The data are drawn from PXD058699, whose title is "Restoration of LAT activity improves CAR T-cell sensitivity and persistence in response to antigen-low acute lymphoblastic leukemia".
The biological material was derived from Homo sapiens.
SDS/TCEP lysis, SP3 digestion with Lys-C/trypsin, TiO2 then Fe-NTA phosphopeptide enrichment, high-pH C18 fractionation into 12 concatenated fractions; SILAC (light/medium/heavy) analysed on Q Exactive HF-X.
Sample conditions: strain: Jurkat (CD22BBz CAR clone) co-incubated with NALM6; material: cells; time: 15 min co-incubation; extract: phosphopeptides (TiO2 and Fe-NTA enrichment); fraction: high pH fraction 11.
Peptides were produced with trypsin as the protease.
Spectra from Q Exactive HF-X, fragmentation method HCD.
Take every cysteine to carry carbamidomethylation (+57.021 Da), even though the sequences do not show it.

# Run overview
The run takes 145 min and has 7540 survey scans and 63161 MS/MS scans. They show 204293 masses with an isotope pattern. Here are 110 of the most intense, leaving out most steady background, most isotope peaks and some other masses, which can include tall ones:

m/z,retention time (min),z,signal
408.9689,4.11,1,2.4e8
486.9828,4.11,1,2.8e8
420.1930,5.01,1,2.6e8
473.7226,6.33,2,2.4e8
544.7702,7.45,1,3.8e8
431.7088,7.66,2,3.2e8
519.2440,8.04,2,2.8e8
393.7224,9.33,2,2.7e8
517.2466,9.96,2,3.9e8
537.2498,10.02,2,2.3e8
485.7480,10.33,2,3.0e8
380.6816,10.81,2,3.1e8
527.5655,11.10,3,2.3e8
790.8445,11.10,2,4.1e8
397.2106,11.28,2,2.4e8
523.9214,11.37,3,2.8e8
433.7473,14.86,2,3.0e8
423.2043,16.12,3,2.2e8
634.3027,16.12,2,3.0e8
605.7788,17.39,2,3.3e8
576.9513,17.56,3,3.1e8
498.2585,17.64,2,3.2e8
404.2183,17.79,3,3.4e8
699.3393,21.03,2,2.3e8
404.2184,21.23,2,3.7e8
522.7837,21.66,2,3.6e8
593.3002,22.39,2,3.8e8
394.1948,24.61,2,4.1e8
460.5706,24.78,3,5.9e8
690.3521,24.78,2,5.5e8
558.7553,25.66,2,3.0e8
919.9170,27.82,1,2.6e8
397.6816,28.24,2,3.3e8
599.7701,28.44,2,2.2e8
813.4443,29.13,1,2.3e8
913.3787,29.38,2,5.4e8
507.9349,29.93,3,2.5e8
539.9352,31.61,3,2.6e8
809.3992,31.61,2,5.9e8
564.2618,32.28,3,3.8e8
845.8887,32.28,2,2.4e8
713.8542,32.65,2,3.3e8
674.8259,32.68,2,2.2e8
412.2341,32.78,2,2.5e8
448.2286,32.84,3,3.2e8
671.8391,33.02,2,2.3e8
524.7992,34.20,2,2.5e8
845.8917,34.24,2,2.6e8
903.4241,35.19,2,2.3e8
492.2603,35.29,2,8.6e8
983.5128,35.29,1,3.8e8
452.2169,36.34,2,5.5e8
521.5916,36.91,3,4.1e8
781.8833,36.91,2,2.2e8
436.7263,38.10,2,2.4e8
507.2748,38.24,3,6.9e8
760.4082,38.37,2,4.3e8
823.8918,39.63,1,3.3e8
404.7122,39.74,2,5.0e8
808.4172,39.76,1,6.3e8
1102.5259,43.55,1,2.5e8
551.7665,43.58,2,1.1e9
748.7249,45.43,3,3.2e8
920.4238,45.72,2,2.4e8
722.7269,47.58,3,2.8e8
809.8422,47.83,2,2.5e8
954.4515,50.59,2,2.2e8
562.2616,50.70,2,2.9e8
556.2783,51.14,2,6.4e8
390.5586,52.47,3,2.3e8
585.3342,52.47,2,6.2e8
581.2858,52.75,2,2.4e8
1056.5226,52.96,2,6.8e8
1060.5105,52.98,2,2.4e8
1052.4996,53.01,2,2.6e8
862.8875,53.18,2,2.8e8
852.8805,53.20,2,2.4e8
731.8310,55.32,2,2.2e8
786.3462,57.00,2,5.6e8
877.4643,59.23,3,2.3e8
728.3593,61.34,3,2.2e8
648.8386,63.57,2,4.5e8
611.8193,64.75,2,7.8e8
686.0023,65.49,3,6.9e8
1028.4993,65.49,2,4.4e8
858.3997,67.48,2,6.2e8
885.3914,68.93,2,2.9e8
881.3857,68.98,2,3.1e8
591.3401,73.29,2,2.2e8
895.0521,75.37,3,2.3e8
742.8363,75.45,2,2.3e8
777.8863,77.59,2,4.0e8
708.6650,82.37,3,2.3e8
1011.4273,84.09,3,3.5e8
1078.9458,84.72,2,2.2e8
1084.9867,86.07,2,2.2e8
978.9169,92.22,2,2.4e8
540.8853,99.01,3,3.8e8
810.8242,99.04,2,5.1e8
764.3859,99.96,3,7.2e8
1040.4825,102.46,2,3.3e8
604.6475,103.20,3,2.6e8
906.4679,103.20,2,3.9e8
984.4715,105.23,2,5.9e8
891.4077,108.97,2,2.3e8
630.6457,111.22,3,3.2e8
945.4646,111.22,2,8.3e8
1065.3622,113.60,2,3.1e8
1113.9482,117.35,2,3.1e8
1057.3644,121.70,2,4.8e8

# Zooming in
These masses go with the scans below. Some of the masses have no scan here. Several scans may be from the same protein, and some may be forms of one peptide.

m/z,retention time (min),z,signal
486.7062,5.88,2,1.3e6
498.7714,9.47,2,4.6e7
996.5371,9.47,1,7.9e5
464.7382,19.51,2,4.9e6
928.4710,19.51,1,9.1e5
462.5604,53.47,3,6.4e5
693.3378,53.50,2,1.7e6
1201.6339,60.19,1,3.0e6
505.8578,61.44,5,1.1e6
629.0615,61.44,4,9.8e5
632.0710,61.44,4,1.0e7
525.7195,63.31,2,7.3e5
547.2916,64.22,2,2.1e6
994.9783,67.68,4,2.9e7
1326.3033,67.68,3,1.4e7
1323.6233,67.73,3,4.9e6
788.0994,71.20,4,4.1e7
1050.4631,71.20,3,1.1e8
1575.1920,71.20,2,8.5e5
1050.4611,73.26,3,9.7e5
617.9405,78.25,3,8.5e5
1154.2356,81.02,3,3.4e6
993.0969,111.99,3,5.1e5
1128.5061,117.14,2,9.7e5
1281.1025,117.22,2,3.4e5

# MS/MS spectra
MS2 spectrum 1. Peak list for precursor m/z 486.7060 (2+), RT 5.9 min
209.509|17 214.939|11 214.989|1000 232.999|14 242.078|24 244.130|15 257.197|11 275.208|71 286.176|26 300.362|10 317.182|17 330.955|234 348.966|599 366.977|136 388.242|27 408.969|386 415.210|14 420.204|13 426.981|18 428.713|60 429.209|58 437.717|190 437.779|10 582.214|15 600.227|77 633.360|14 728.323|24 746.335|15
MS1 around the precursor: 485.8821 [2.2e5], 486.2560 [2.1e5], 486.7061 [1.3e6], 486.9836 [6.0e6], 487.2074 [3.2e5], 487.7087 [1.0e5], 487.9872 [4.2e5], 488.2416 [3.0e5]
Best hit: S[Phospho]GDDKDKK
Confidence in the match: probable
Source protein: Cell division cycle and apoptosis regulator protein 1 (CCAR1, Q8IX12)
What each peak is: 437.717 parent-H3PO4²⁺ | 600.227 b6-H3PO4 | 275.208 y2 | 242.078 b3-H3PO4 | 728.323 b7-H3PO4 | 317.182 y5²⁺ | 633.360 y5 | 257.197 y2-H2O

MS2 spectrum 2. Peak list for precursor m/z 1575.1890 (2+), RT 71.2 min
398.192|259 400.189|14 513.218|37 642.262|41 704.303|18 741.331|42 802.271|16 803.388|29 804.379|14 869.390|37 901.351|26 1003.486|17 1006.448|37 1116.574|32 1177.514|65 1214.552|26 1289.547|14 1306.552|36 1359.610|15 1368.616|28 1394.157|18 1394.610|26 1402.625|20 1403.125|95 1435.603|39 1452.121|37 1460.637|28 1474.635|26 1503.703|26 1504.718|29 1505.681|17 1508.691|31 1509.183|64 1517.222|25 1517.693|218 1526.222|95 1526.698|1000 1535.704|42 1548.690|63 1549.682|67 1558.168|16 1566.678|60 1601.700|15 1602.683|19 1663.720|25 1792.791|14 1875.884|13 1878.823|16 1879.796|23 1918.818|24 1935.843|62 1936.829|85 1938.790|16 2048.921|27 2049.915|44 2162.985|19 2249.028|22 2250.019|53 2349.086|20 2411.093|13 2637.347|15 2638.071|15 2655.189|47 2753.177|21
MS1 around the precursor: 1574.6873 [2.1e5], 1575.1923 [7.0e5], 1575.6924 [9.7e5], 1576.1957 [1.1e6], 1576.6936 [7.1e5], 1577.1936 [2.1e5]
Best hit: K[Label:2H(4)]DS[Phospho]EEEVSLLGSQDIEEGNHQVEDGCR[Label:13C(6)]
Confidence in the match: secure
Source protein: V-type proton ATPase 116 kDa subunit a 2 (ATP6V0A2, Q9Y487)
What each peak is: 398.192 y3 | 1549.682 y13+i | 1177.514 y10 | 1548.690 y13 | 1935.843 y17 | 1566.678 parent-NH3²⁺ | 2250.019 y20+i | 2049.915 y18+i | 741.331 y6 | 642.262 y5 | 1435.603 y12 | 513.218 y4 | 1006.448 y8 | 869.390 y7 | 1306.552 y11 | 1116.574 b10-H3PO4 | 1504.718 b14-H3PO4+i | 2048.921 y18 | 1503.703 b14-H3PO4 | 901.351 b7 | 1214.552 b10 | 1663.720 y14 | 1918.818 y17-NH3 | 2249.028 y20 | 1402.625 y25-H3PO4²⁺ | 704.303 b6-H3PO4 | 1003.486 b9-H3PO4 | 802.271 b6 | 1878.823 y16 | 1359.610 y24-NH3²⁺ | 1601.700 b14 | 1289.547 y11-NH3

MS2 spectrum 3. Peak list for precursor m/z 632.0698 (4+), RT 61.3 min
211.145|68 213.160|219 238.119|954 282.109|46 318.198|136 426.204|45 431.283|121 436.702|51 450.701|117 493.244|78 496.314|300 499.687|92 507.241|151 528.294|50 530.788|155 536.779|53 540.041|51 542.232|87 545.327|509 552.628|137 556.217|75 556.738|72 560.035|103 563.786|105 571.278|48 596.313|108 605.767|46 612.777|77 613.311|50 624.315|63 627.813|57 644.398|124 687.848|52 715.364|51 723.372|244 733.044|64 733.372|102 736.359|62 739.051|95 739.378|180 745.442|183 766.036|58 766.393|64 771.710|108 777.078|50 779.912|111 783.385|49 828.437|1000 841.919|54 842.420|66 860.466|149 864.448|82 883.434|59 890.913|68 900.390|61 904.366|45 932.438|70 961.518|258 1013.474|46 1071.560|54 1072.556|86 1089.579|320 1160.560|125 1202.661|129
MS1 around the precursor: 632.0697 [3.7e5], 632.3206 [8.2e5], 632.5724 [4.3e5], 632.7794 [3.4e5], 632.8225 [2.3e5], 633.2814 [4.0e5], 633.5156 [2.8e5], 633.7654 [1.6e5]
Best hit: VLATEDR[Label:13C(6)]S[Phospho]DHLIQTDTVNLHR[Label:13C(6)]
Confidence in the match: favoured
Close rivals: VLAT[Phospho]EDR[Label:13C(6)]SDHLIQTDTVNLHR[Label:13C(6)] [outside chance]
The fragments leave the site open.
Source protein: Ras-related protein Rab-9A (RAB9A, P51151)
What each peak is, assuming the first: 545.327 y4 | 1089.579 y9 | 961.518 y8 | 213.160 b2 | 745.442 y6 | 860.466 y7 | 318.198 y2 | 1202.661 y10 | 644.398 y5 | 431.283 y3 | 771.710 y19³⁺ | 1072.556 y9-NH3 | 932.438 b16-H2O²⁺ | 890.913 b15²⁺ | 842.420 parent³⁺ | 627.813 parent-NH3⁴⁺ | 841.919 b15-H3PO4²⁺ | 1071.560 y9-H2O | 536.779 y9-NH3²⁺ | 613.311 b11-H3PO4²⁺ | 528.294 y4-NH3 | 605.767 b10²⁺

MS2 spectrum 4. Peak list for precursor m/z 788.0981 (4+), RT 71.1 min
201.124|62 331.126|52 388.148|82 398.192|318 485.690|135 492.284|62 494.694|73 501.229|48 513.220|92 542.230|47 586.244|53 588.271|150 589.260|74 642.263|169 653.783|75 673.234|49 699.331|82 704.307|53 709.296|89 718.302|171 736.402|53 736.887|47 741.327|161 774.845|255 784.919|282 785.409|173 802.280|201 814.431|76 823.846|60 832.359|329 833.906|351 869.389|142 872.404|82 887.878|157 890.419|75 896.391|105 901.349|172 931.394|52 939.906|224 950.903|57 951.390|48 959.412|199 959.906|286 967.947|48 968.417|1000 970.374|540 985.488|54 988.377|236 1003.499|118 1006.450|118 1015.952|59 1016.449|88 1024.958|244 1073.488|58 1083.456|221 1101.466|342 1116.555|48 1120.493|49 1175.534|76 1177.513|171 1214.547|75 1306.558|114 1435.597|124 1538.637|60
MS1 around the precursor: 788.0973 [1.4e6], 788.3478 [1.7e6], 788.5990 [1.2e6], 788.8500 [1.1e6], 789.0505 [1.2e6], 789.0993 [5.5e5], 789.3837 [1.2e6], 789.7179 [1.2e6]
Same neutral mass as scan 2, in a different charge state and at about the same time. The peaks in common include that scan's y4, y5, y6, y7, y8, y10, y11 and y12.
Best hit: K[Label:2H(4)]DS[Phospho]EEEVSLLGSQDIEEGNHQVEDGCR[Label:13C(6)]
Confidence in the match: secure
Source protein: V-type proton ATPase 116 kDa subunit a 2 (ATP6V0A2, Q9Y487)
What each peak is: 968.417 y17²⁺ | 970.374 b8-H2O | 1101.466 b9 | 832.359 y14²⁺ | 398.192 y3 | 959.906 y17-NH3²⁺ | 774.845 y13²⁺ | 1024.958 y18²⁺ | 988.377 b8 | 939.906 y16²⁺ | 1083.456 b9-H2O | 802.280 b6 | 959.412 y17-H2O²⁺ | 901.349 b7 | 718.302 y12²⁺ | 1177.513 y10 | 642.263 y5 | 741.327 y6 | 887.878 y15-NH3²⁺ | 869.389 y7 | 485.690 b8-H2O²⁺ | 1435.597 y12 | 1006.450 y8 | 1003.499 b9-H3PO4 | 1306.558 y11 | 896.391 y15²⁺ | 513.220 y4 | 709.296 y12-H2O²⁺ | 1016.449 y18-NH3²⁺ | 388.148 GSQD internal | 1214.547 b10 | 653.783 y11²⁺ | 589.260 y10²⁺ | 494.694 b8²⁺ | 201.124 SL internal | 823.846 y14-NH3²⁺ | 1015.952 y18-H2O²⁺ | 704.307 b6-H3PO4 | 331.126 SQD internal | 931.394 y16-NH3²⁺ | 673.234 b5 | 1120.493 y9 | 542.230 b9-H2O²⁺

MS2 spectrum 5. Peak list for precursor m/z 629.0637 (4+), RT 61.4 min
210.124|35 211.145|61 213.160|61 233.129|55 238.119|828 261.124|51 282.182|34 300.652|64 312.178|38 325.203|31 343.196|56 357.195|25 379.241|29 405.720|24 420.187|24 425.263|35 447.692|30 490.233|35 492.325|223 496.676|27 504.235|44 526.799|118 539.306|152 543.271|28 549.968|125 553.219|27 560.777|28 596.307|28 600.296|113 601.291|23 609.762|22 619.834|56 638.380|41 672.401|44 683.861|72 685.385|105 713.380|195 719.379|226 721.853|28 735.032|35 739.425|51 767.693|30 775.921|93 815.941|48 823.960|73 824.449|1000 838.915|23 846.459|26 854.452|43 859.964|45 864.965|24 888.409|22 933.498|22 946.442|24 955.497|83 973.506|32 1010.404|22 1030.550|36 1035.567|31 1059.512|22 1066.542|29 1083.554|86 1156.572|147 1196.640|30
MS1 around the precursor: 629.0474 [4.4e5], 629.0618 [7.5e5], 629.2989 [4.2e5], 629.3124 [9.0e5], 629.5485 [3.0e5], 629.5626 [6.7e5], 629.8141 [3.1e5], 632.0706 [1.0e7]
Best hit: VLATEDRS[Phospho]DHLIQTDTVNLHR
Confidence in the match: uncertain
Close rivals: VLAT[Phospho]EDRSDHLIQTDTVNLHR [outside chance]
The fragments leave the site open.
Source protein: Ras-related protein Rab-9A (RAB9A, P51151)
What each peak is, assuming the first: 539.306 y4 | 1083.554 y9 | 955.497 y8 | 213.160 b2 | 739.425 y6 | 854.452 y7 | 638.380 y5 | 312.178 y2 | 425.263 y3 | 1196.640 y10 | 767.693 y19³⁺ | 838.915 b15-H3PO4²⁺

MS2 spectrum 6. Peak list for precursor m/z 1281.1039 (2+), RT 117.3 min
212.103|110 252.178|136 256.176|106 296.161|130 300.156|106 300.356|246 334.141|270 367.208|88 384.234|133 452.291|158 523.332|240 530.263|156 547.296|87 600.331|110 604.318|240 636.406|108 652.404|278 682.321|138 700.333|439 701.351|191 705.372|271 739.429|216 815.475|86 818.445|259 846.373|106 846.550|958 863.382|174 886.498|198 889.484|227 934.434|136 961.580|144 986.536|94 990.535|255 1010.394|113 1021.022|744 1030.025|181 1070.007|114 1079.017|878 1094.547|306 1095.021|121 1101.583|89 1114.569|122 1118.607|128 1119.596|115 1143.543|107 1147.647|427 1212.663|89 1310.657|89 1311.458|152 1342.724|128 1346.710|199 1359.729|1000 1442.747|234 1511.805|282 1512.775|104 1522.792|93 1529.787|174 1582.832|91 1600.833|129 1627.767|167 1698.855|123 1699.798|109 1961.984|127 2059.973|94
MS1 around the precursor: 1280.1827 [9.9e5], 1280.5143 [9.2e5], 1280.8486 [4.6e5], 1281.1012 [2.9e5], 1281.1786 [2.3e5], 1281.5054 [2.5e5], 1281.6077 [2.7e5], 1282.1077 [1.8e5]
Best hit: AFDAPPTYAST[Phospho]PDGEDPLLASIAR[Label:13C(6)]
Confidence in the match: probable
Close rivals: AFDAPPTYAS[Phospho]TPDGEDPLLASIAR[Label:13C(6)] [outside chance]
The fragments leave the site open.
Source protein: Leucine-rich repeat-containing protein 14B (LRRC14B, A6NHZ5)
What each peak is, assuming the first: 1359.729 y13 | 846.550 y8 | 1079.017 y20²⁺ | 700.333 b7 | 1147.647 y11 | 334.141 b3 | 523.332 y5 | 1442.747 y14-H3PO4 | 1030.025 y20-H3PO4²⁺ | 1529.787 y15-H3PO4 | 1627.767 y15 | 452.291 y4 | 530.263 PPTYA internal | 961.580 y9 | 682.321 b7-H2O | 252.178 y2 | 934.434 b9 | 296.161 PPT internal | 1600.833 y16-H3PO4 | 1961.984 y19-H3PO4 | 1070.007 y20-H2O²⁺ | 636.406 y6 | 2059.973 y19

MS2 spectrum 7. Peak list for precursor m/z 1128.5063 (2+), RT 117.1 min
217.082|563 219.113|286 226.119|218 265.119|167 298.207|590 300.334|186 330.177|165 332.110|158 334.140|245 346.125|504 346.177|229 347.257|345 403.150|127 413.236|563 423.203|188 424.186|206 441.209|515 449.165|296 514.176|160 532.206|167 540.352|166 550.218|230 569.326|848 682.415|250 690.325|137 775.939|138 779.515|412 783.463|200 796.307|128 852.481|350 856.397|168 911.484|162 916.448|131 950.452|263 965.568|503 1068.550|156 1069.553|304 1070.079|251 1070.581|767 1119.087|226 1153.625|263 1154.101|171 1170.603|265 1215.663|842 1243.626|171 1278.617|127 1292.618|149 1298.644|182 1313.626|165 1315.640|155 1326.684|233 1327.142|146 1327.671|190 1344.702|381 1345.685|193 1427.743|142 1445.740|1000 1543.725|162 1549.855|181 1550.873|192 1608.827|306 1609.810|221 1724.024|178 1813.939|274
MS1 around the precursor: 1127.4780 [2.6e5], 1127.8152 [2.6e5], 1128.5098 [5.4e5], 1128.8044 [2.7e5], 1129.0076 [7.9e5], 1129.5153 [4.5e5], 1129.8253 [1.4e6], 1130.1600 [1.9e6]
Best hit: FADDTYTESYIS[Phospho]TIGVDFK[Label:2H(4)]
Confidence in the match: probable
Source protein: Ras-related protein Rab-1A (RAB1A, P62820) (or a close relative)
What each peak is: 1445.740 y13-H3PO4 | 569.326 y5 | 1215.663 y11-H3PO4 | 298.207 y2 | 217.082 DT internal | 413.236 y3 | 965.568 y9-H3PO4 | 1344.702 y12-H3PO4 | 852.481 y8-H3PO4 | 1608.827 y14-H3PO4 | 449.165 b4 | 219.113 b2 | 950.452 y8 | 682.415 y6 | 334.140 b3 | 550.218 b5 | 783.463 y7 | 265.119 TY internal | 532.206 b5-H2O | 1313.626 y11 | 1543.725 y13 | 332.110 DDT internal | 796.307 b7-H2O | 403.150 ADDT internal

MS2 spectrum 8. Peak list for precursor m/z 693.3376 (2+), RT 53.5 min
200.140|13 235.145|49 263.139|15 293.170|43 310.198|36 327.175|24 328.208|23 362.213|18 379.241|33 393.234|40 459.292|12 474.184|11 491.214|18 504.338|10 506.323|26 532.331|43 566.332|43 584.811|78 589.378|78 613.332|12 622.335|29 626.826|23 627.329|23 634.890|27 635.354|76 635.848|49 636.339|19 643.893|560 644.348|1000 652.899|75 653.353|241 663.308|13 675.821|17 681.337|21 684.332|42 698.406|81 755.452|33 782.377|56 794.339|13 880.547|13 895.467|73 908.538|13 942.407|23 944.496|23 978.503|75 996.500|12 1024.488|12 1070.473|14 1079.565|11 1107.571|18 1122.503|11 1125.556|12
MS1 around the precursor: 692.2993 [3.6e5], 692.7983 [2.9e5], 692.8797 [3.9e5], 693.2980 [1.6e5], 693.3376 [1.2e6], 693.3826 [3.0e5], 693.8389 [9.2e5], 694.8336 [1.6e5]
Best hit: FR[Label:13C(6)]T[Phospho]ITSSYYR[Label:13C(6)]
Confidence in the match: secure
Source protein: Ras-related protein Rab-1A (RAB1A, P62820) (or a close relative)
What each peak is: 644.348 parent-H3PO4²⁺ | 978.503 y8-H3PO4 | 895.467 y7 | 782.377 y6 | 293.170 b2-NH3 | 684.332 parent-H2O²⁺ | 393.234 b3-H3PO4 | 310.198 b2 | 506.323 b4-H3PO4 | 327.175 y2-NH3 | 944.496 b8-H3PO4 | 681.337 y5 | 1107.571 b9-H3PO4 | 491.214 b3 | 663.308 y5-H2O | 474.184 b3-NH3

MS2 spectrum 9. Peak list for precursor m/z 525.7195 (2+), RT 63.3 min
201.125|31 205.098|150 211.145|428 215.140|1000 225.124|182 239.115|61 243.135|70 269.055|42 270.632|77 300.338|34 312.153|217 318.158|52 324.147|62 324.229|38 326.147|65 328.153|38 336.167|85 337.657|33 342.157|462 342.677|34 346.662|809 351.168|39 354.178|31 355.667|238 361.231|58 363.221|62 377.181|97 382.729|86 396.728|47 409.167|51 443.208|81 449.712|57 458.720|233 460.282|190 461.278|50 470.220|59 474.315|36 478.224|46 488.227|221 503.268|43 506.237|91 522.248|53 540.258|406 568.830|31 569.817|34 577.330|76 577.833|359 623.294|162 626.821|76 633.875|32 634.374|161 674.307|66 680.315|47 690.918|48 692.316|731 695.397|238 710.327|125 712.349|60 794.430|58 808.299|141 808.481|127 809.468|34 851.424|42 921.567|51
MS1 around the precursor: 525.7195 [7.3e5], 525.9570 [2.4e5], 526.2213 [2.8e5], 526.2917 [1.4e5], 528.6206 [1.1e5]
Best hit: EIST[Phospho]PTHW
Confidence in the match: favoured
Close rivals: EIS[Phospho]TPTHW [outside chance]
The fragments leave the site open.
Source protein: Cell division cycle and apoptosis regulator protein 1 (CCAR1, Q8IX12)
What each peak is, assuming the first: 215.140 a2 | 342.157 y2 | 540.258 y4 | 355.667 y6-H3PO4²⁺ | 312.153 b3-H2O | 225.124 b2-H2O | 623.294 y5-H3PO4 | 205.098 y1 | 808.299 y6 | 710.327 y6-H3PO4 | 336.167 PTH internal | 443.208 y3 | 270.632 y4²⁺ | 243.135 b2 | 324.147 y2-H2O | 522.248 y4-H2O | 318.158 PTH-H2O internal

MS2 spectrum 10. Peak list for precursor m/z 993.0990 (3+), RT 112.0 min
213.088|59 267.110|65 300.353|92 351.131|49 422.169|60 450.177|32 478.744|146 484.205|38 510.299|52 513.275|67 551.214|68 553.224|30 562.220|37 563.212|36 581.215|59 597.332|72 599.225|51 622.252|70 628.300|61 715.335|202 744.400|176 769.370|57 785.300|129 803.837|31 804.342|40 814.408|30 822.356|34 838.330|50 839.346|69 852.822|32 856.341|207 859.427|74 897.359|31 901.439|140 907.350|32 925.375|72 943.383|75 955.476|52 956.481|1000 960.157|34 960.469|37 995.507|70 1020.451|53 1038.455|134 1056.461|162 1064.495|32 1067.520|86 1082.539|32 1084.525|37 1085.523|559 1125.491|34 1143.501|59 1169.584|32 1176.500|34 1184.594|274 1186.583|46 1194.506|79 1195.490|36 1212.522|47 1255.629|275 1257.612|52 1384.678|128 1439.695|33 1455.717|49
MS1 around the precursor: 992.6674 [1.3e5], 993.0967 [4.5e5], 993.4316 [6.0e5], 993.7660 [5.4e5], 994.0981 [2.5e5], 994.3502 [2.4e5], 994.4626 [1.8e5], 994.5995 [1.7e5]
Best hit: EHNSMWASLSS[Phospho]PDAEAVEPDFSSIER[Label:13C(6)]
Confidence in the match: probable
Source protein: Inverted formin-2 (INF2, Q27J81)
What each peak is: 956.481 y8 | 1085.523 y9 | 1255.629 y11 | 1184.594 y10 | 856.341 b7 | 744.400 y6 | 1056.461 b9 | 478.744 y8²⁺ | 1038.455 b9-H2O | 785.300 b6 | 1384.678 y12 | 1067.520 y9-H2O | 943.383 b8 | 859.427 y7 | 597.332 y5 | 267.110 b2 | 1143.501 b10 | 581.215 b5-H2O | 213.088 PD internal | 510.299 y4 | 599.225 b5 | 838.330 b7-H2O | 1455.717 y13 | 1212.522 b11-H3PO4 | 484.205 PDAEA internal | 1125.491 b10-H2O | 852.822 b15-H2O²⁺ | 450.177 b4-H2O

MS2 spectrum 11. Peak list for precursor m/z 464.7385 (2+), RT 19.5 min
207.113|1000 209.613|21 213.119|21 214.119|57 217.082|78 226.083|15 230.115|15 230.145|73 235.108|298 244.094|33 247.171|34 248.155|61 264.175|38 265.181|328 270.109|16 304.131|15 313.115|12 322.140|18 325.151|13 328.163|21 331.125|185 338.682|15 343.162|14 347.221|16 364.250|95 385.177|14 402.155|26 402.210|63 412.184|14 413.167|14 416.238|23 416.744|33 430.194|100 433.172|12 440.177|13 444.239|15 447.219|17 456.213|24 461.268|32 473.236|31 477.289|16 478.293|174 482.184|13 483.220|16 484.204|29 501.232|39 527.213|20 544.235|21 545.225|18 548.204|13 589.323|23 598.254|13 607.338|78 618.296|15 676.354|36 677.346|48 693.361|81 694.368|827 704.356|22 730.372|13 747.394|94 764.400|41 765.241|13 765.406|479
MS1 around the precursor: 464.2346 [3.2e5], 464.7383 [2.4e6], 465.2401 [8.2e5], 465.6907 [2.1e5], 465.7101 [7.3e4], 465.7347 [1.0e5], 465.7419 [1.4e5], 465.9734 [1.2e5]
Best hit: YASENVNK[Label:2H(4)]
Confidence in the match: secure
Source protein: Ras-related protein Rab-1A (RAB1A, P62820) (or a close relative)
What each peak is: 207.113 a2 | 694.368 y6 | 765.406 y7 | 265.181 y2 | 235.108 b2 | 331.125 SEN internal | 478.293 y4 | 430.194 SENV internal | 364.250 y3 | 747.394 y7-H2O | 217.082 SE internal | 607.338 y5 | 248.155 y2-NH3 | 214.119 NV internal | 677.346 y6-NH3 | 676.354 y6-H2O | 247.171 y2-H2O | 244.094 EN internal | 461.268 y4-NH3 | 589.323 y5-H2O | 328.163 NVN internal | 322.140 b3 | 347.221 y3-NH3 | 338.682 y6-H2O²⁺ | 226.083 EN-H2O internal | 304.131 b3-H2O | 343.162 ENV internal | 548.204 b5-NH3 | 325.151 ENV-H2O internal | 313.115 SEN-H2O internal | 433.172 b4-H2O

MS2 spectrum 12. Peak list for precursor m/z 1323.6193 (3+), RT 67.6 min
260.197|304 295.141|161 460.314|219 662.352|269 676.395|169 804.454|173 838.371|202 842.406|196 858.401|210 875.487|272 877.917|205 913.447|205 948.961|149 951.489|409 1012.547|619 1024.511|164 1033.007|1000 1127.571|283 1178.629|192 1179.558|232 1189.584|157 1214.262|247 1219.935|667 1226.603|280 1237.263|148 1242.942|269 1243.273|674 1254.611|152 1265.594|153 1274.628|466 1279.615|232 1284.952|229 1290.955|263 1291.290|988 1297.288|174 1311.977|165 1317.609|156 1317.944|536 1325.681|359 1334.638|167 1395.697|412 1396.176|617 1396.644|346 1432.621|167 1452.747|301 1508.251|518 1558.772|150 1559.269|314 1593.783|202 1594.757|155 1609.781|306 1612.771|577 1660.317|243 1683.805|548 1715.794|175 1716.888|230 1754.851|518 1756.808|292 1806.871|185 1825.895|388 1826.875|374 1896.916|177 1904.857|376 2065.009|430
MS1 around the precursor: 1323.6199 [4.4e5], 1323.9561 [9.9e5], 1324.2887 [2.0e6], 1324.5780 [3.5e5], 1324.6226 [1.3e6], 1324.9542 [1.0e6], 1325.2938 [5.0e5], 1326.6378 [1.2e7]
Best hit: GSS[Phospho]PQNTTTPKPSVEGQQPAAAAACEPVDHAQSESILK
Confidence in the match: uncertain
Close rivals: GSSPQNT[Phospho]TTPKPSVEGQQPAAAAACEPVDHAQSESILK [outside chance]; GS[Phospho]SPQNTTTPKPSVEGQQPAAAAACEPVDHAQSESILK [outside chance]; GSSPQNTT[Phospho]TPKPSVEGQQPAAAAACEPVDHAQSESILK [outside chance]
The fragments leave the site open.
Source protein: Inverted formin-2 (INF2, Q27J81)
What each peak is, assuming the first: 1033.007 y20²⁺ | 1291.290 parent-H3PO4³⁺+i | 1219.935 y35³⁺ | 1012.547 y9 | 1612.771 y14 | 1683.805 y15 | 1317.944 parent-NH3³⁺ | 1754.851 y16 | 1508.251 y29²⁺ | 2065.009 y20 | 1395.697 y27²⁺ | 1825.895 y17 | 1904.857 b18 | 1559.269 y30²⁺+i | 260.197 y2 | 1452.747 y13 | 1127.571 y10 | 875.487 y8 | 662.352 y12²⁺ | 1290.955 parent-H3PO4³⁺ | 460.314 y4 | 913.447 y17²⁺ | 877.917 y16²⁺ | 842.406 y15²⁺ | 1806.871 b18-H3PO4 | 1896.916 y18 | 804.454 y7 | 676.395 y6 | 1024.511 y20-NH3²⁺ | 1189.584 y23²⁺ | 1317.609 parent-H2O³⁺ | 1594.757 y14-H2O | 1558.772 y30²⁺ | 948.961 y18²⁺

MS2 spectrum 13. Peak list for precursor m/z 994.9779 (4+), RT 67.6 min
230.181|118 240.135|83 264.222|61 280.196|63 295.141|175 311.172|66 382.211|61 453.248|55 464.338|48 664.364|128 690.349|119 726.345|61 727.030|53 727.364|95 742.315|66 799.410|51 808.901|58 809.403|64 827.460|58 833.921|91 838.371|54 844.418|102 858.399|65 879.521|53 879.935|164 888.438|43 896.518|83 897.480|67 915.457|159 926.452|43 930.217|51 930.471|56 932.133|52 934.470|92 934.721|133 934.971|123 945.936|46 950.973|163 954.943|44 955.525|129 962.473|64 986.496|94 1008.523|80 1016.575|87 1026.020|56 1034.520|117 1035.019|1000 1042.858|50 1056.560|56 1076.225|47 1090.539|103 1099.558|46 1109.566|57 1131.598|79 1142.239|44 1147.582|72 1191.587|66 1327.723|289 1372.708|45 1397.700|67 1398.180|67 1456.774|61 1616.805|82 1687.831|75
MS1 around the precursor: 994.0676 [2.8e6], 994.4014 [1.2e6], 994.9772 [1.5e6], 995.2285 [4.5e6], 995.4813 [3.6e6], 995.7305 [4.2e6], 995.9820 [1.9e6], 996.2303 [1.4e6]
Best hit: GSS[Phospho]PQNTTTPK[Label:2H(4)]PSVEGQQPAAAAACEPVDHAQSESILK[Label:2H(4)]
Confidence in the match: outside chance
Close rivals: GSSPQNTTT[Phospho]PK[Label:2H(4)]PSVEGQQPAAAAACEPVDHAQSESILK[Label:2H(4)] [outside chance]; GSSPQNT[Phospho]TTPK[Label:2H(4)]PSVEGQQPAAAAACEPVDHAQSESILK[Label:2H(4)] [outside chance]; GSSPQNTT[Phospho]TPK[Label:2H(4)]PSVEGQQPAAAAACEPVDHAQSESILK[Label:2H(4)] [outside chance]
The fragments leave the site open.
Source protein: Inverted formin-2 (INF2, Q27J81)
What each peak is, assuming the first: 1035.019 y20²⁺ | 1327.723 y12 | 879.935 y16²⁺ | 950.973 y18²⁺ | 915.457 y17²⁺ | 664.364 y12²⁺ | 690.349 y20³⁺ | 230.181 PK[Label:2H(4)] internal | 1090.539 y21-NH3²⁺ | 844.418 y15²⁺ | 986.496 y19²⁺ | 1016.575 y9 | 240.135 PAA internal | 1616.805 y14 | 1008.523 y29³⁺ | 1131.598 y10 | 1687.831 y15 | 1147.582 y33³⁺ | 1397.700 y27²⁺ | 311.172 PAAA internal | 1191.587 y23²⁺ | 809.403 y14²⁺+i | 264.222 y2 | 1456.774 y13 | 382.211 PAAAA internal | 808.901 y14²⁺ | 1109.566 y32³⁺ | 1026.020 y20-H2O²⁺ | 453.248 PAAAAA internal | 879.521 y8 | 932.133 y27³⁺ | 464.338 y4 | 945.936 b18-H2O²⁺ | 954.943 b18²⁺

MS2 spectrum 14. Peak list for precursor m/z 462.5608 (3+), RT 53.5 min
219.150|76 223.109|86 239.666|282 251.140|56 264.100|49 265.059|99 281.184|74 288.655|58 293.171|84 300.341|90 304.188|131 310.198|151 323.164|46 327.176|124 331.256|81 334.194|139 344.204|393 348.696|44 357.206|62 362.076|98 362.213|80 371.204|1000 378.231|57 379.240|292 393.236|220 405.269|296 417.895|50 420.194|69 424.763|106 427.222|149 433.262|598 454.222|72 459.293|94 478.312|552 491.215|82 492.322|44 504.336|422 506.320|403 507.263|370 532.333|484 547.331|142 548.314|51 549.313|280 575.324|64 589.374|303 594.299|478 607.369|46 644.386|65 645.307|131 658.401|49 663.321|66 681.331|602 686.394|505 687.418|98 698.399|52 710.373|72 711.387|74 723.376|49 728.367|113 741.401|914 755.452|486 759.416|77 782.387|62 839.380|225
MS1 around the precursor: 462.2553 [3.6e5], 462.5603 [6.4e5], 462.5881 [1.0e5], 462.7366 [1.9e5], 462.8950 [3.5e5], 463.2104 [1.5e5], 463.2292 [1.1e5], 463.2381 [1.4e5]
Same neutral mass as scan 8, in a different charge state and at about the same time. Shared peaks include that scan's b2, b3, y5 and y6.
Best hit: FR[Label:13C(6)]T[Phospho]ITSSYYR[Label:13C(6)]
Confidence in the match: secure
Source protein: Ras-related protein Rab-1A (RAB1A, P62820) (or a close relative)
What each peak is: 681.331 y5 | 594.299 y4 | 506.320 b4-H3PO4 | 344.204 y2 | 507.263 y3 | 393.236 b3-H3PO4 | 310.198 b2 | 304.188 b5-H3PO4²⁺ | 327.176 y2-NH3 | 293.171 b2-NH3 | 491.215 b3 | 663.321 y5-H2O | 782.387 y6 | 607.369 b5-H3PO4

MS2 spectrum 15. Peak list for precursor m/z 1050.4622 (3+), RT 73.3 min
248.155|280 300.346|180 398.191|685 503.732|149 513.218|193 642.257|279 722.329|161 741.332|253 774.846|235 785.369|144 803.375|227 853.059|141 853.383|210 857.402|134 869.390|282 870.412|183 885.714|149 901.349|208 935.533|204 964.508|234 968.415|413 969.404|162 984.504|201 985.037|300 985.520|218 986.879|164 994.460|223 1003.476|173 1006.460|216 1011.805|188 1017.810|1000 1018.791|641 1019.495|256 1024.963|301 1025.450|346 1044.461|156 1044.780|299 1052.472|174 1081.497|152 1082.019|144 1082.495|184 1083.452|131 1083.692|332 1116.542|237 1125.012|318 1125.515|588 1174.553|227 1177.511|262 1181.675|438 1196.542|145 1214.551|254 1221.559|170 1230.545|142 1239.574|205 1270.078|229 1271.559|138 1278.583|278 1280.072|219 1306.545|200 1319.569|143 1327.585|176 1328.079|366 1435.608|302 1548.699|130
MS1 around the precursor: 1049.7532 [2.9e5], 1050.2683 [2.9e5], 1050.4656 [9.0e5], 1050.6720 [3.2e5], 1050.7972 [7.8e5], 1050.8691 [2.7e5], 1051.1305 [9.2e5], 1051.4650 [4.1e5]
Same neutral mass as scan 2, in a different charge state, but 2 min later. Shared peaks include scan 2's y5, y6, y7, y8, y10, y11, y12 and y13.
Best hit: K[Label:2H(4)]DS[Phospho]EEEVSLLGSQDIEEGNHQVEDGCR[Label:13C(6)]
Confidence in the match: secure
Source protein: V-type proton ATPase 116 kDa subunit a 2 (ATP6V0A2, Q9Y487)
What each peak is: 1017.810 parent-H3PO4³⁺ | 398.191 y3 | 1125.515 y20²⁺+i | 968.415 y17²⁺ | 1328.079 b24-H3PO4²⁺+i | 1125.012 y20²⁺ | 1435.608 y12 | 1024.963 y18²⁺ | 1044.780 parent-NH3³⁺ | 869.390 y7 | 248.155 b2 | 642.257 y5 | 1177.511 y10 | 1214.551 b10 | 741.332 y6 | 774.846 y13²⁺ | 1270.078 b23-H3PO4²⁺ | 1174.553 y21²⁺ | 803.375 b7-H3PO4 | 1006.460 y8 | 901.349 b7 | 1306.545 y11 | 513.218 y4 | 1327.585 b24-H3PO4²⁺ | 1003.476 b9-H3PO4 | 1044.461 parent-H2O³⁺ | 1081.497 y19²⁺ | 503.732 y8²⁺ | 1196.542 b10-H2O | 1230.545 y22-NH3²⁺ | 1271.559 b11 | 1083.452 b9-H2O | 1548.699 y13

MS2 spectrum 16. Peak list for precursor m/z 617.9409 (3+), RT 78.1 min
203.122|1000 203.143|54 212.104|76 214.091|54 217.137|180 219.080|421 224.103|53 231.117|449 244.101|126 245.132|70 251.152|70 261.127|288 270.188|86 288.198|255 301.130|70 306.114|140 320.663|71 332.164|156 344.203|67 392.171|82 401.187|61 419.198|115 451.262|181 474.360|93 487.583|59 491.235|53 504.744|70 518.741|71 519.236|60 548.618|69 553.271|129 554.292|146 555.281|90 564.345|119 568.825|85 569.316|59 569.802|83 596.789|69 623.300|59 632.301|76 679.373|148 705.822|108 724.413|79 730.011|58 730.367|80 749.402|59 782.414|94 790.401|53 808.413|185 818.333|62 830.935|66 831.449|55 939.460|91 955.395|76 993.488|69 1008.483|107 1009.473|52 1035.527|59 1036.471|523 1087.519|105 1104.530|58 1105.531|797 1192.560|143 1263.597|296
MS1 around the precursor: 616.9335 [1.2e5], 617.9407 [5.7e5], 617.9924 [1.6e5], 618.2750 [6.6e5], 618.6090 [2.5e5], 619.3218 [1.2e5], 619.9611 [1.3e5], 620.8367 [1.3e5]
Best hit: VMLM[Oxidation]ASPS[Phospho]MEDLYHK[Label:2H(4)]
Confidence in the match: secure
Source protein: Cell division cycle and apoptosis regulator protein 1 (CCAR1, Q8IX12)
What each peak is: 203.122 a2 | 1105.531 y9-H3PO4 | 231.117 b2 | 219.080 M[Oxidation]A internal | 1263.597 y11-H3PO4 | 261.127 LM[Oxidation] internal | 288.198 y2 | 808.413 y6 | 451.262 y3 | 217.137 ML-CO internal | 332.164 LM[Oxidation]A internal | 679.373 y5 | 1192.560 y10-H3PO4 | 306.114 M[Oxidation]AS internal | 553.271 y9-H3PO4²⁺ | 564.345 y4 | 419.198 LM[Oxidation]AS internal | 705.822 y12-H3PO4²⁺ | 1008.483 y8-H3PO4 | 939.460 y7 | 270.188 y2-H2O | 392.171 MLM[Oxidation] internal | 632.301 y11-H3PO4²⁺ | 504.744 y8-H3PO4²⁺ | 301.130 YH internal | 245.132 ML internal | 596.789 y10-H3PO4²⁺ | 344.203 b3 | 491.235 b4 | 790.401 y6-H2O

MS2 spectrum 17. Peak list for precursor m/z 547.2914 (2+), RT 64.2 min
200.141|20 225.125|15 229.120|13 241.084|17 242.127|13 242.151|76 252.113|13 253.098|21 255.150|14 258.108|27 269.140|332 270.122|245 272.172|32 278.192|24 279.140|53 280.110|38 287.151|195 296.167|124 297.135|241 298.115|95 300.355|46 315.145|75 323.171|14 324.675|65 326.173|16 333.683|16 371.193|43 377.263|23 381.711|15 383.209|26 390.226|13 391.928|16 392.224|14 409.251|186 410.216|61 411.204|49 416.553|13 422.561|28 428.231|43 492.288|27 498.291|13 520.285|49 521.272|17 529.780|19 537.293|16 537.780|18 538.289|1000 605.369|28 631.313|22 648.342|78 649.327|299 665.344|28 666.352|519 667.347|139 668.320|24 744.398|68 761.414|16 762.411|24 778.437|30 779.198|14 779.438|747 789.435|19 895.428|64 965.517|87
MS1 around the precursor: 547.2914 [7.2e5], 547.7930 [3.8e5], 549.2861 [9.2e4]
Best hit: QWLQEIDR[Label:13C(6)]
Confidence in the match: secure
Source protein: Ras-related protein Rab-1A (RAB1A, P62820) (or a close relative)
What each peak is: 538.289 y4 | 779.438 y6 | 666.352 y5 | 649.327 y5-NH3 | 297.135 b2-H2O | 287.151 a2 | 409.251 y3 | 296.167 y2 | 965.517 y7 | 648.342 y5-H2O | 242.151 LQ internal | 315.145 b2 | 324.675 y5-H2O²⁺ | 895.428 b7-H2O | 410.216 b3-H2O | 279.140 y2-NH3 | 411.204 b3-NH3 | 520.285 y4-H2O | 371.193 LQE internal | 428.231 b3 | 258.108 QE internal | 762.411 y6-NH3 | 521.272 y4-NH3 | 333.683 y5²⁺ | 381.711 y6-NH3²⁺ | 392.224 y3-NH3 | 229.120 ID internal | 390.226 y6²⁺

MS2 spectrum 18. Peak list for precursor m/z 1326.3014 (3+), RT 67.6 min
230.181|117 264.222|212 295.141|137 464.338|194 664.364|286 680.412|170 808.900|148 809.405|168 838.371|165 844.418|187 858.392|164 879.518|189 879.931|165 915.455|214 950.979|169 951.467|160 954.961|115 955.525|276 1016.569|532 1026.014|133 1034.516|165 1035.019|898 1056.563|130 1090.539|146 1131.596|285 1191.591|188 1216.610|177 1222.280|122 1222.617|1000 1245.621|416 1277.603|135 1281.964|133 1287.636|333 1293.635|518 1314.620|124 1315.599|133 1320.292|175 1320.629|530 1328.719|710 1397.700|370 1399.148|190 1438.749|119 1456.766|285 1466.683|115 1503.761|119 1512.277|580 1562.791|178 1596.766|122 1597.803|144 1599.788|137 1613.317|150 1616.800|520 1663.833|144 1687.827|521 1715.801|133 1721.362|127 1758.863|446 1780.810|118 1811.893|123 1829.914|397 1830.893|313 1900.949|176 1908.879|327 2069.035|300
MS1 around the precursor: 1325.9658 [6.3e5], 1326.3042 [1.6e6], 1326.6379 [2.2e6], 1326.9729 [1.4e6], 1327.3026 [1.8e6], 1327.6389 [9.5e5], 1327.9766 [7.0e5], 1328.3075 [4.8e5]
Best hit: GSS[Phospho]PQNTTTPK[Label:2H(4)]PSVEGQQPAAAAACEPVDHAQSESILK[Label:2H(4)]
Confidence in the match: favoured
Close rivals: GS[Phospho]SPQNTTTPK[Label:2H(4)]PSVEGQQPAAAAACEPVDHAQSESILK[Label:2H(4)] [outside chance]
The fragments leave the site open.
Source protein: Inverted formin-2 (INF2, Q27J81)
What each peak is, assuming the first: 1222.617 y35³⁺ | 1035.019 y20²⁺ | 1512.277 y29²⁺ | 1016.569 y9 | 1320.629 parent-NH3³⁺ | 1687.827 y15 | 1616.800 y14 | 1293.635 parent-H3PO4³⁺ | 1758.863 y16 | 1829.914 y17 | 1397.700 y27²⁺ | 1908.879 b18 | 2069.035 y20 | 664.364 y12²⁺ | 1131.596 y10 | 1456.766 y13 | 915.455 y17²⁺ | 264.222 y2 | 464.338 y4 | 879.518 y8 | 1191.591 y23²⁺ | 844.418 y15²⁺ | 1562.791 y30²⁺ | 1900.949 y18 | 1320.292 parent-H2O³⁺ | 680.412 y6 | 950.979 y18²⁺ | 809.405 y14²⁺+i | 879.931 y16²⁺ | 1613.317 y31²⁺ | 808.900 y14²⁺ | 1090.539 y21-NH3²⁺ | 1663.833 y32²⁺ | 1026.014 y20-H2O²⁺ | 1811.893 y17-H2O | 1503.761 y29-NH3²⁺ | 1438.749 y13-H2O | 1780.810 b17 | 230.181 PK[Label:2H(4)] internal | 1466.683 b14

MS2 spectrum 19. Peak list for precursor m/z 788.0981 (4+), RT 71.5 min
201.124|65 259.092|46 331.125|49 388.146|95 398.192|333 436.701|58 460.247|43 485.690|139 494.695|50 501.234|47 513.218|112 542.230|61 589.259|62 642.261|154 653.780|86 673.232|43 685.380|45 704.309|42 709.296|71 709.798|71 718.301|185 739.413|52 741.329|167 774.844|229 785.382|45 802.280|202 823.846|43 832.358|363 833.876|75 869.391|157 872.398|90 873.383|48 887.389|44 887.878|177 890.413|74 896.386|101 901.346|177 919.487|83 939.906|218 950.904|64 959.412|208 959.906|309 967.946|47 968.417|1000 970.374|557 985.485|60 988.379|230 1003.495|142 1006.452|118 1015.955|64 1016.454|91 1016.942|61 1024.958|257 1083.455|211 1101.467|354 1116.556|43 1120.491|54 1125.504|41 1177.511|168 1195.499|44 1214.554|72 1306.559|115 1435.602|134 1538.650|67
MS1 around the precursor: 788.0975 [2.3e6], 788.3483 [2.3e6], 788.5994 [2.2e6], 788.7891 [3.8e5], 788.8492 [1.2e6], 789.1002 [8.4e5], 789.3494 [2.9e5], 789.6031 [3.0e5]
The same precursor as scan 4 and at about the same time. Recurring here: scan 4's y12, y12²⁺, y13²⁺, y14²⁺, y15²⁺, y16²⁺, y17²⁺ and y18²⁺.
Best hit: K[Label:2H(4)]DS[Phospho]EEEVSLLGSQDIEEGNHQVEDGCR[Label:13C(6)]
Confidence in the match: secure
Source protein: V-type proton ATPase 116 kDa subunit a 2 (ATP6V0A2, Q9Y487)
What each peak is: 968.417 y17²⁺ | 970.374 b8-H2O | 832.358 y14²⁺ | 1101.467 b9 | 398.192 y3 | 959.906 y17-NH3²⁺ | 1024.958 y18²⁺ | 988.379 b8 | 774.844 y13²⁺ | 939.906 y16²⁺ | 1083.455 b9-H2O | 959.412 y17-H2O²⁺ | 802.280 b6 | 718.301 y12²⁺ | 901.346 b7 | 887.878 y15-NH3²⁺ | 1177.511 y10 | 741.329 y6 | 869.391 y7 | 642.261 y5 | 1003.495 b9-H3PO4 | 485.690 b8-H2O²⁺ | 1435.602 y12 | 1006.452 y8 | 1306.559 y11 | 513.218 y4 | 896.386 y15²⁺ | 388.146 GSQD internal | 1016.454 y18-H2O²⁺+i | 653.780 y11²⁺ | 890.413 b8-H3PO4 | 1214.554 b10 | 709.798 y12-H2O²⁺+i | 709.296 y12-H2O²⁺ | 201.124 SL internal | 1015.955 y18-H2O²⁺ | 589.259 y10²⁺ | 542.230 b9-H2O²⁺ | 1120.491 y9 | 494.695 b8²⁺ | 331.125 SQD internal | 259.092 EE internal | 887.389 y15-H2O²⁺ | 823.846 y14-NH3²⁺ | 673.232 b5 | 704.309 b6-H3PO4

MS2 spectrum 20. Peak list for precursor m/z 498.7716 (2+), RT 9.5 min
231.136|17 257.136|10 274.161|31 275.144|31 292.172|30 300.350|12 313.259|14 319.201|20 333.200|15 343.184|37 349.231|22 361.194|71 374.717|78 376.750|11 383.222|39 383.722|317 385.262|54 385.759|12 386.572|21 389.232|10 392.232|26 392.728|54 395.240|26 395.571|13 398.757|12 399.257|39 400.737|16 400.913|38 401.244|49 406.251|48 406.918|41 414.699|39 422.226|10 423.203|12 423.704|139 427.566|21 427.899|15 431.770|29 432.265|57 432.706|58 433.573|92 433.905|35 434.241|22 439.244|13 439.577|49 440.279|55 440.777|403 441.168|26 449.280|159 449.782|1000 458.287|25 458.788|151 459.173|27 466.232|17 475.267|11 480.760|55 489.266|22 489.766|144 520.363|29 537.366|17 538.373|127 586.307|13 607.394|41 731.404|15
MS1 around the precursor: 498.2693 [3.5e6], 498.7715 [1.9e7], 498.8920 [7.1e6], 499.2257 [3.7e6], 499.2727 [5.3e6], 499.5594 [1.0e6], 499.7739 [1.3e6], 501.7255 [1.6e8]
Best hit: ER[Label:13C(6)]S[Phospho]PQR[Label:13C(6)]K[Label:2H(4)]
Confidence in the match: secure
Source protein: Cell division cycle and apoptosis regulator protein 1 (CCAR1, Q8IX12)
What each peak is: 449.782 parent-H3PO4²⁺ | 489.766 parent-H2O²⁺ | 423.704 b6²⁺ | 538.373 y4 | 374.717 b6-H3PO4²⁺ | 361.194 b3-H3PO4 | 385.262 y6-H3PO4²⁺ | 607.394 y5-H3PO4 | 414.699 b6-H2O²⁺ | 274.161 b2-H2O | 275.144 b2-NH3 | 292.172 b2 | 520.363 y4-H2O | 459.173 b3 | 441.168 b3-H2O | 434.241 y6²⁺ | 313.259 y2 | 586.307 b5-H3PO4

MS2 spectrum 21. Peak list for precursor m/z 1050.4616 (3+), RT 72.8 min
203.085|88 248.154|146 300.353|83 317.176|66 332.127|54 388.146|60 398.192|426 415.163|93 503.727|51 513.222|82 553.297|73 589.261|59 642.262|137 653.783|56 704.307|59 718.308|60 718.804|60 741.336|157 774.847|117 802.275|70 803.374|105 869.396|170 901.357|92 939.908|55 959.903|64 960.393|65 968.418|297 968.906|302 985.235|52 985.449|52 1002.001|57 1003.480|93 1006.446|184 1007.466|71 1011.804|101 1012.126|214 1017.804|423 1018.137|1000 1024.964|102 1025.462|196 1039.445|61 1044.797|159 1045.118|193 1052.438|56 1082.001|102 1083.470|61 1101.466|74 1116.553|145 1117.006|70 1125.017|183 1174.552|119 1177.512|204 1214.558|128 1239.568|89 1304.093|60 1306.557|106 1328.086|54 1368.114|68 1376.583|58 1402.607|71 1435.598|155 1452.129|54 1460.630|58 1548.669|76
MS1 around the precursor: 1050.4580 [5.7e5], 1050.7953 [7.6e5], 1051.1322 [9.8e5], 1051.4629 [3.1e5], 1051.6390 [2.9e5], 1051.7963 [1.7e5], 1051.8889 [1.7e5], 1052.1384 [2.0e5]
The same neutral mass as scan 4, in a different charge state, but 2 min later. Recurring here: scan 4's y11, y11²⁺, y12, y12²⁺, y13²⁺, y16²⁺, y17²⁺ and y18²⁺.
Best hit: K[Label:2H(4)]DS[Phospho]EEEVSLLGSQDIEEGNHQVEDGCR[Label:13C(6)]
Confidence in the match: secure
Source protein: V-type proton ATPase 116 kDa subunit a 2 (ATP6V0A2, Q9Y487)
What each peak is: 1018.137 parent-H3PO4³⁺+i | 398.192 y3 | 1017.804 parent-H3PO4³⁺ | 968.418 y17²⁺ | 1177.512 y10 | 1025.462 y18²⁺+i | 1006.446 y8 | 1125.017 y20²⁺ | 869.396 y7 | 1044.797 parent-NH3³⁺ | 741.336 y6 | 1435.598 y12 | 248.154 b2 | 642.262 y5 | 1214.558 b10 | 1174.552 y21²⁺ | 774.847 y13²⁺ | 1306.557 y11 | 803.374 b7-H3PO4 | 1024.964 y18²⁺ | 1003.480 b9-H3PO4 | 901.357 b7 | 513.222 y4 | 1548.669 y13 | 1101.466 b9 | 1402.607 y25-H3PO4²⁺ | 802.275 b6 | 1368.114 y24²⁺ | 317.176 b3-H3PO4 | 959.903 y17-NH3²⁺ | 1083.470 b9-H2O | 718.804 y12²⁺+i | 388.146 GSQD internal | 718.308 y12²⁺ | 704.307 b6-H3PO4 | 589.261 y10²⁺ | 1376.583 b24²⁺ | 653.783 y11²⁺ | 939.908 y16²⁺ | 503.727 y8²⁺

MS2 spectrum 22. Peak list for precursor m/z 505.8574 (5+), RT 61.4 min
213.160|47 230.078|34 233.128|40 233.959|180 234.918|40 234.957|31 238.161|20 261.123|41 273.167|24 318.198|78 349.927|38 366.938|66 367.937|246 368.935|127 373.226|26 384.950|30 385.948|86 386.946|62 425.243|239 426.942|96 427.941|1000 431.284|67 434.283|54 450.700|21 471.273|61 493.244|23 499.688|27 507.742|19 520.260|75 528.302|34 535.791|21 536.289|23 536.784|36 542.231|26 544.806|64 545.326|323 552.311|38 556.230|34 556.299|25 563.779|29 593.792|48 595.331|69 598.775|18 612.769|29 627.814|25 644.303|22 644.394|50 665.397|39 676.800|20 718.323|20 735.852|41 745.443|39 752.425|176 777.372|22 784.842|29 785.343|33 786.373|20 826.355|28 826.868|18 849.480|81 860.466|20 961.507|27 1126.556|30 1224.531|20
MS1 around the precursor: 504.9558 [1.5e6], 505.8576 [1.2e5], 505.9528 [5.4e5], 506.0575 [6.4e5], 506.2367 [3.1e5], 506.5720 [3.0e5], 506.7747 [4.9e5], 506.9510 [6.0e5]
Best hit: VLATEDR[Label:13C(6)]SDHLIQT[Phospho]DTVNLHR[Label:13C(6)]
Confidence in the match: uncertain
Close rivals: VLATEDR[Label:13C(6)]S[Phospho]DHLIQTDTVNLHR[Label:13C(6)] [outside chance]; VLAT[Phospho]EDR[Label:13C(6)]SDHLIQTDTVNLHR[Label:13C(6)] [outside chance]
The fragments leave the site open.
Source protein: Ras-related protein Rab-9A (RAB9A, P51151)
What each peak is, assuming the first: 545.326 y4 | 318.198 y2 | 431.284 y3 | 644.394 y5 | 213.160 b2 | 745.443 y6 | 528.302 y4-NH3 | 373.226 y6²⁺ | 273.167 y4²⁺ | 536.289 y9-H3PO4²⁺ | 860.466 y7

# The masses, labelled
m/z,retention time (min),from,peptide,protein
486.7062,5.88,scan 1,S[Phospho]GDDKDKK,CCAR1
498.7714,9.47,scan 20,ER[Label:13C(6)]S[Phospho]PQR[Label:13C(6)]K[Label:2H(4)],CCAR1
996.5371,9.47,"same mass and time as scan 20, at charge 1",ER[Label:13C(6)]S[Phospho]PQR[Label:13C(6)]K[Label:2H(4)],CCAR1
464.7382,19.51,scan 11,YASENVNK[Label:2H(4)],RAB1A (or a close relative)
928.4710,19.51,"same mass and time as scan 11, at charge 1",YASENVNK[Label:2H(4)],RAB1A (or a close relative)
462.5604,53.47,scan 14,FR[Label:13C(6)]T[Phospho]ITSSYYR[Label:13C(6)],RAB1A (or a close relative)
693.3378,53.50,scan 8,FR[Label:13C(6)]T[Phospho]ITSSYYR[Label:13C(6)],RAB1A (or a close relative)
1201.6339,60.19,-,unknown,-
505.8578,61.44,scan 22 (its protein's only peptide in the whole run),VLATEDR[Label:13C(6)]SDHLIQT[Phospho]DTVNLHR[Label:13C(6)] (site uncertain),RAB9A (rests on one peptide)
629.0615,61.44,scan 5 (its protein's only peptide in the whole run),VLATEDRS[Phospho]DHLIQTDTVNLHR (site uncertain),RAB9A (rests on one peptide)
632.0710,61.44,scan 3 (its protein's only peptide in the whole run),VLATEDR[Label:13C(6)]S[Phospho]DHLIQTDTVNLHR[Label:13C(6)] (site uncertain),RAB9A (rests on one peptide)
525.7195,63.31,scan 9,EIST[Phospho]PTHW (site uncertain),CCAR1
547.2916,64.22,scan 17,QWLQEIDR[Label:13C(6)],RAB1A (or a close relative)
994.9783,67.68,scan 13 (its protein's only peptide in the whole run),GSS[Phospho]PQNTTTPK[Label:2H(4)]PSVEGQQPAAAAACEPVDHAQSESILK[Label:2H(4)] (site uncertain),INF2 (rests on one peptide)
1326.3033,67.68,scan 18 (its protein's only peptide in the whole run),GSS[Phospho]PQNTTTPK[Label:2H(4)]PSVEGQQPAAAAACEPVDHAQSESILK[Label:2H(4)] (site uncertain),INF2 (rests on one peptide)
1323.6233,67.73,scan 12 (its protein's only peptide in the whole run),GSS[Phospho]PQNTTTPKPSVEGQQPAAAAACEPVDHAQSESILK (site uncertain),INF2 (rests on one peptide)
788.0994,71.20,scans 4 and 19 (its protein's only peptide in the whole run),K[Label:2H(4)]DS[Phospho]EEEVSLLGSQDIEEGNHQVEDGCR[Label:13C(6)],ATP6V0A2 (rests on one peptide)
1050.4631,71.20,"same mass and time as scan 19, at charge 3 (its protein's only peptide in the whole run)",K[Label:2H(4)]DS[Phospho]EEEVSLLGSQDIEEGNHQVEDGCR[Label:13C(6)],ATP6V0A2 (rests on one peptide)
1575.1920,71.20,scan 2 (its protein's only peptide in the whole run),K[Label:2H(4)]DS[Phospho]EEEVSLLGSQDIEEGNHQVEDGCR[Label:13C(6)],ATP6V0A2 (rests on one peptide)
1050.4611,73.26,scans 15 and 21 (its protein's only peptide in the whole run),K[Label:2H(4)]DS[Phospho]EEEVSLLGSQDIEEGNHQVEDGCR[Label:13C(6)],ATP6V0A2 (rests on one peptide)
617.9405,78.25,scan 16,VMLM[Oxidation]ASPS[Phospho]MEDLYHK[Label:2H(4)],CCAR1
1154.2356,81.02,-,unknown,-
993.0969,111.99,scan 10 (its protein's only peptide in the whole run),EHNSMWASLSS[Phospho]PDAEAVEPDFSSIER[Label:13C(6)],INF2 (rests on one peptide)
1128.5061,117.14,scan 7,FADDTYTESYIS[Phospho]TIGVDFK[Label:2H(4)],RAB1A (or a close relative)
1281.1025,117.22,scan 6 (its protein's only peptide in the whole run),AFDAPPTYAST[Phospho]PDGEDPLLASIAR[Label:13C(6)] (site uncertain),LRRC14B (rests on one peptide)

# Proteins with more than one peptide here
- Scans 1, 9, 16 and 20: 4 peptides of Cell division cycle and apoptosis regulator protein 1 (CCAR1, Q8IX12). These scans cover residues 331-337, 449-463, 624-631 and 832-839 of its 1150 residues.
- Scans 7, 8, 11, 14 and 17: 4 peptides of Ras-related protein Rab-1A (RAB1A, P62820). These scans cover residues 31-49, 73-82 and 104-119 of its 205 residues. Each could also come from a close relative.
- Scans 10, 12, 13 and 18: 2 peptides of Inverted formin-2 (INF2, Q27J81). These scans cover residues 370-407 and 579-604 of its 1249 residues.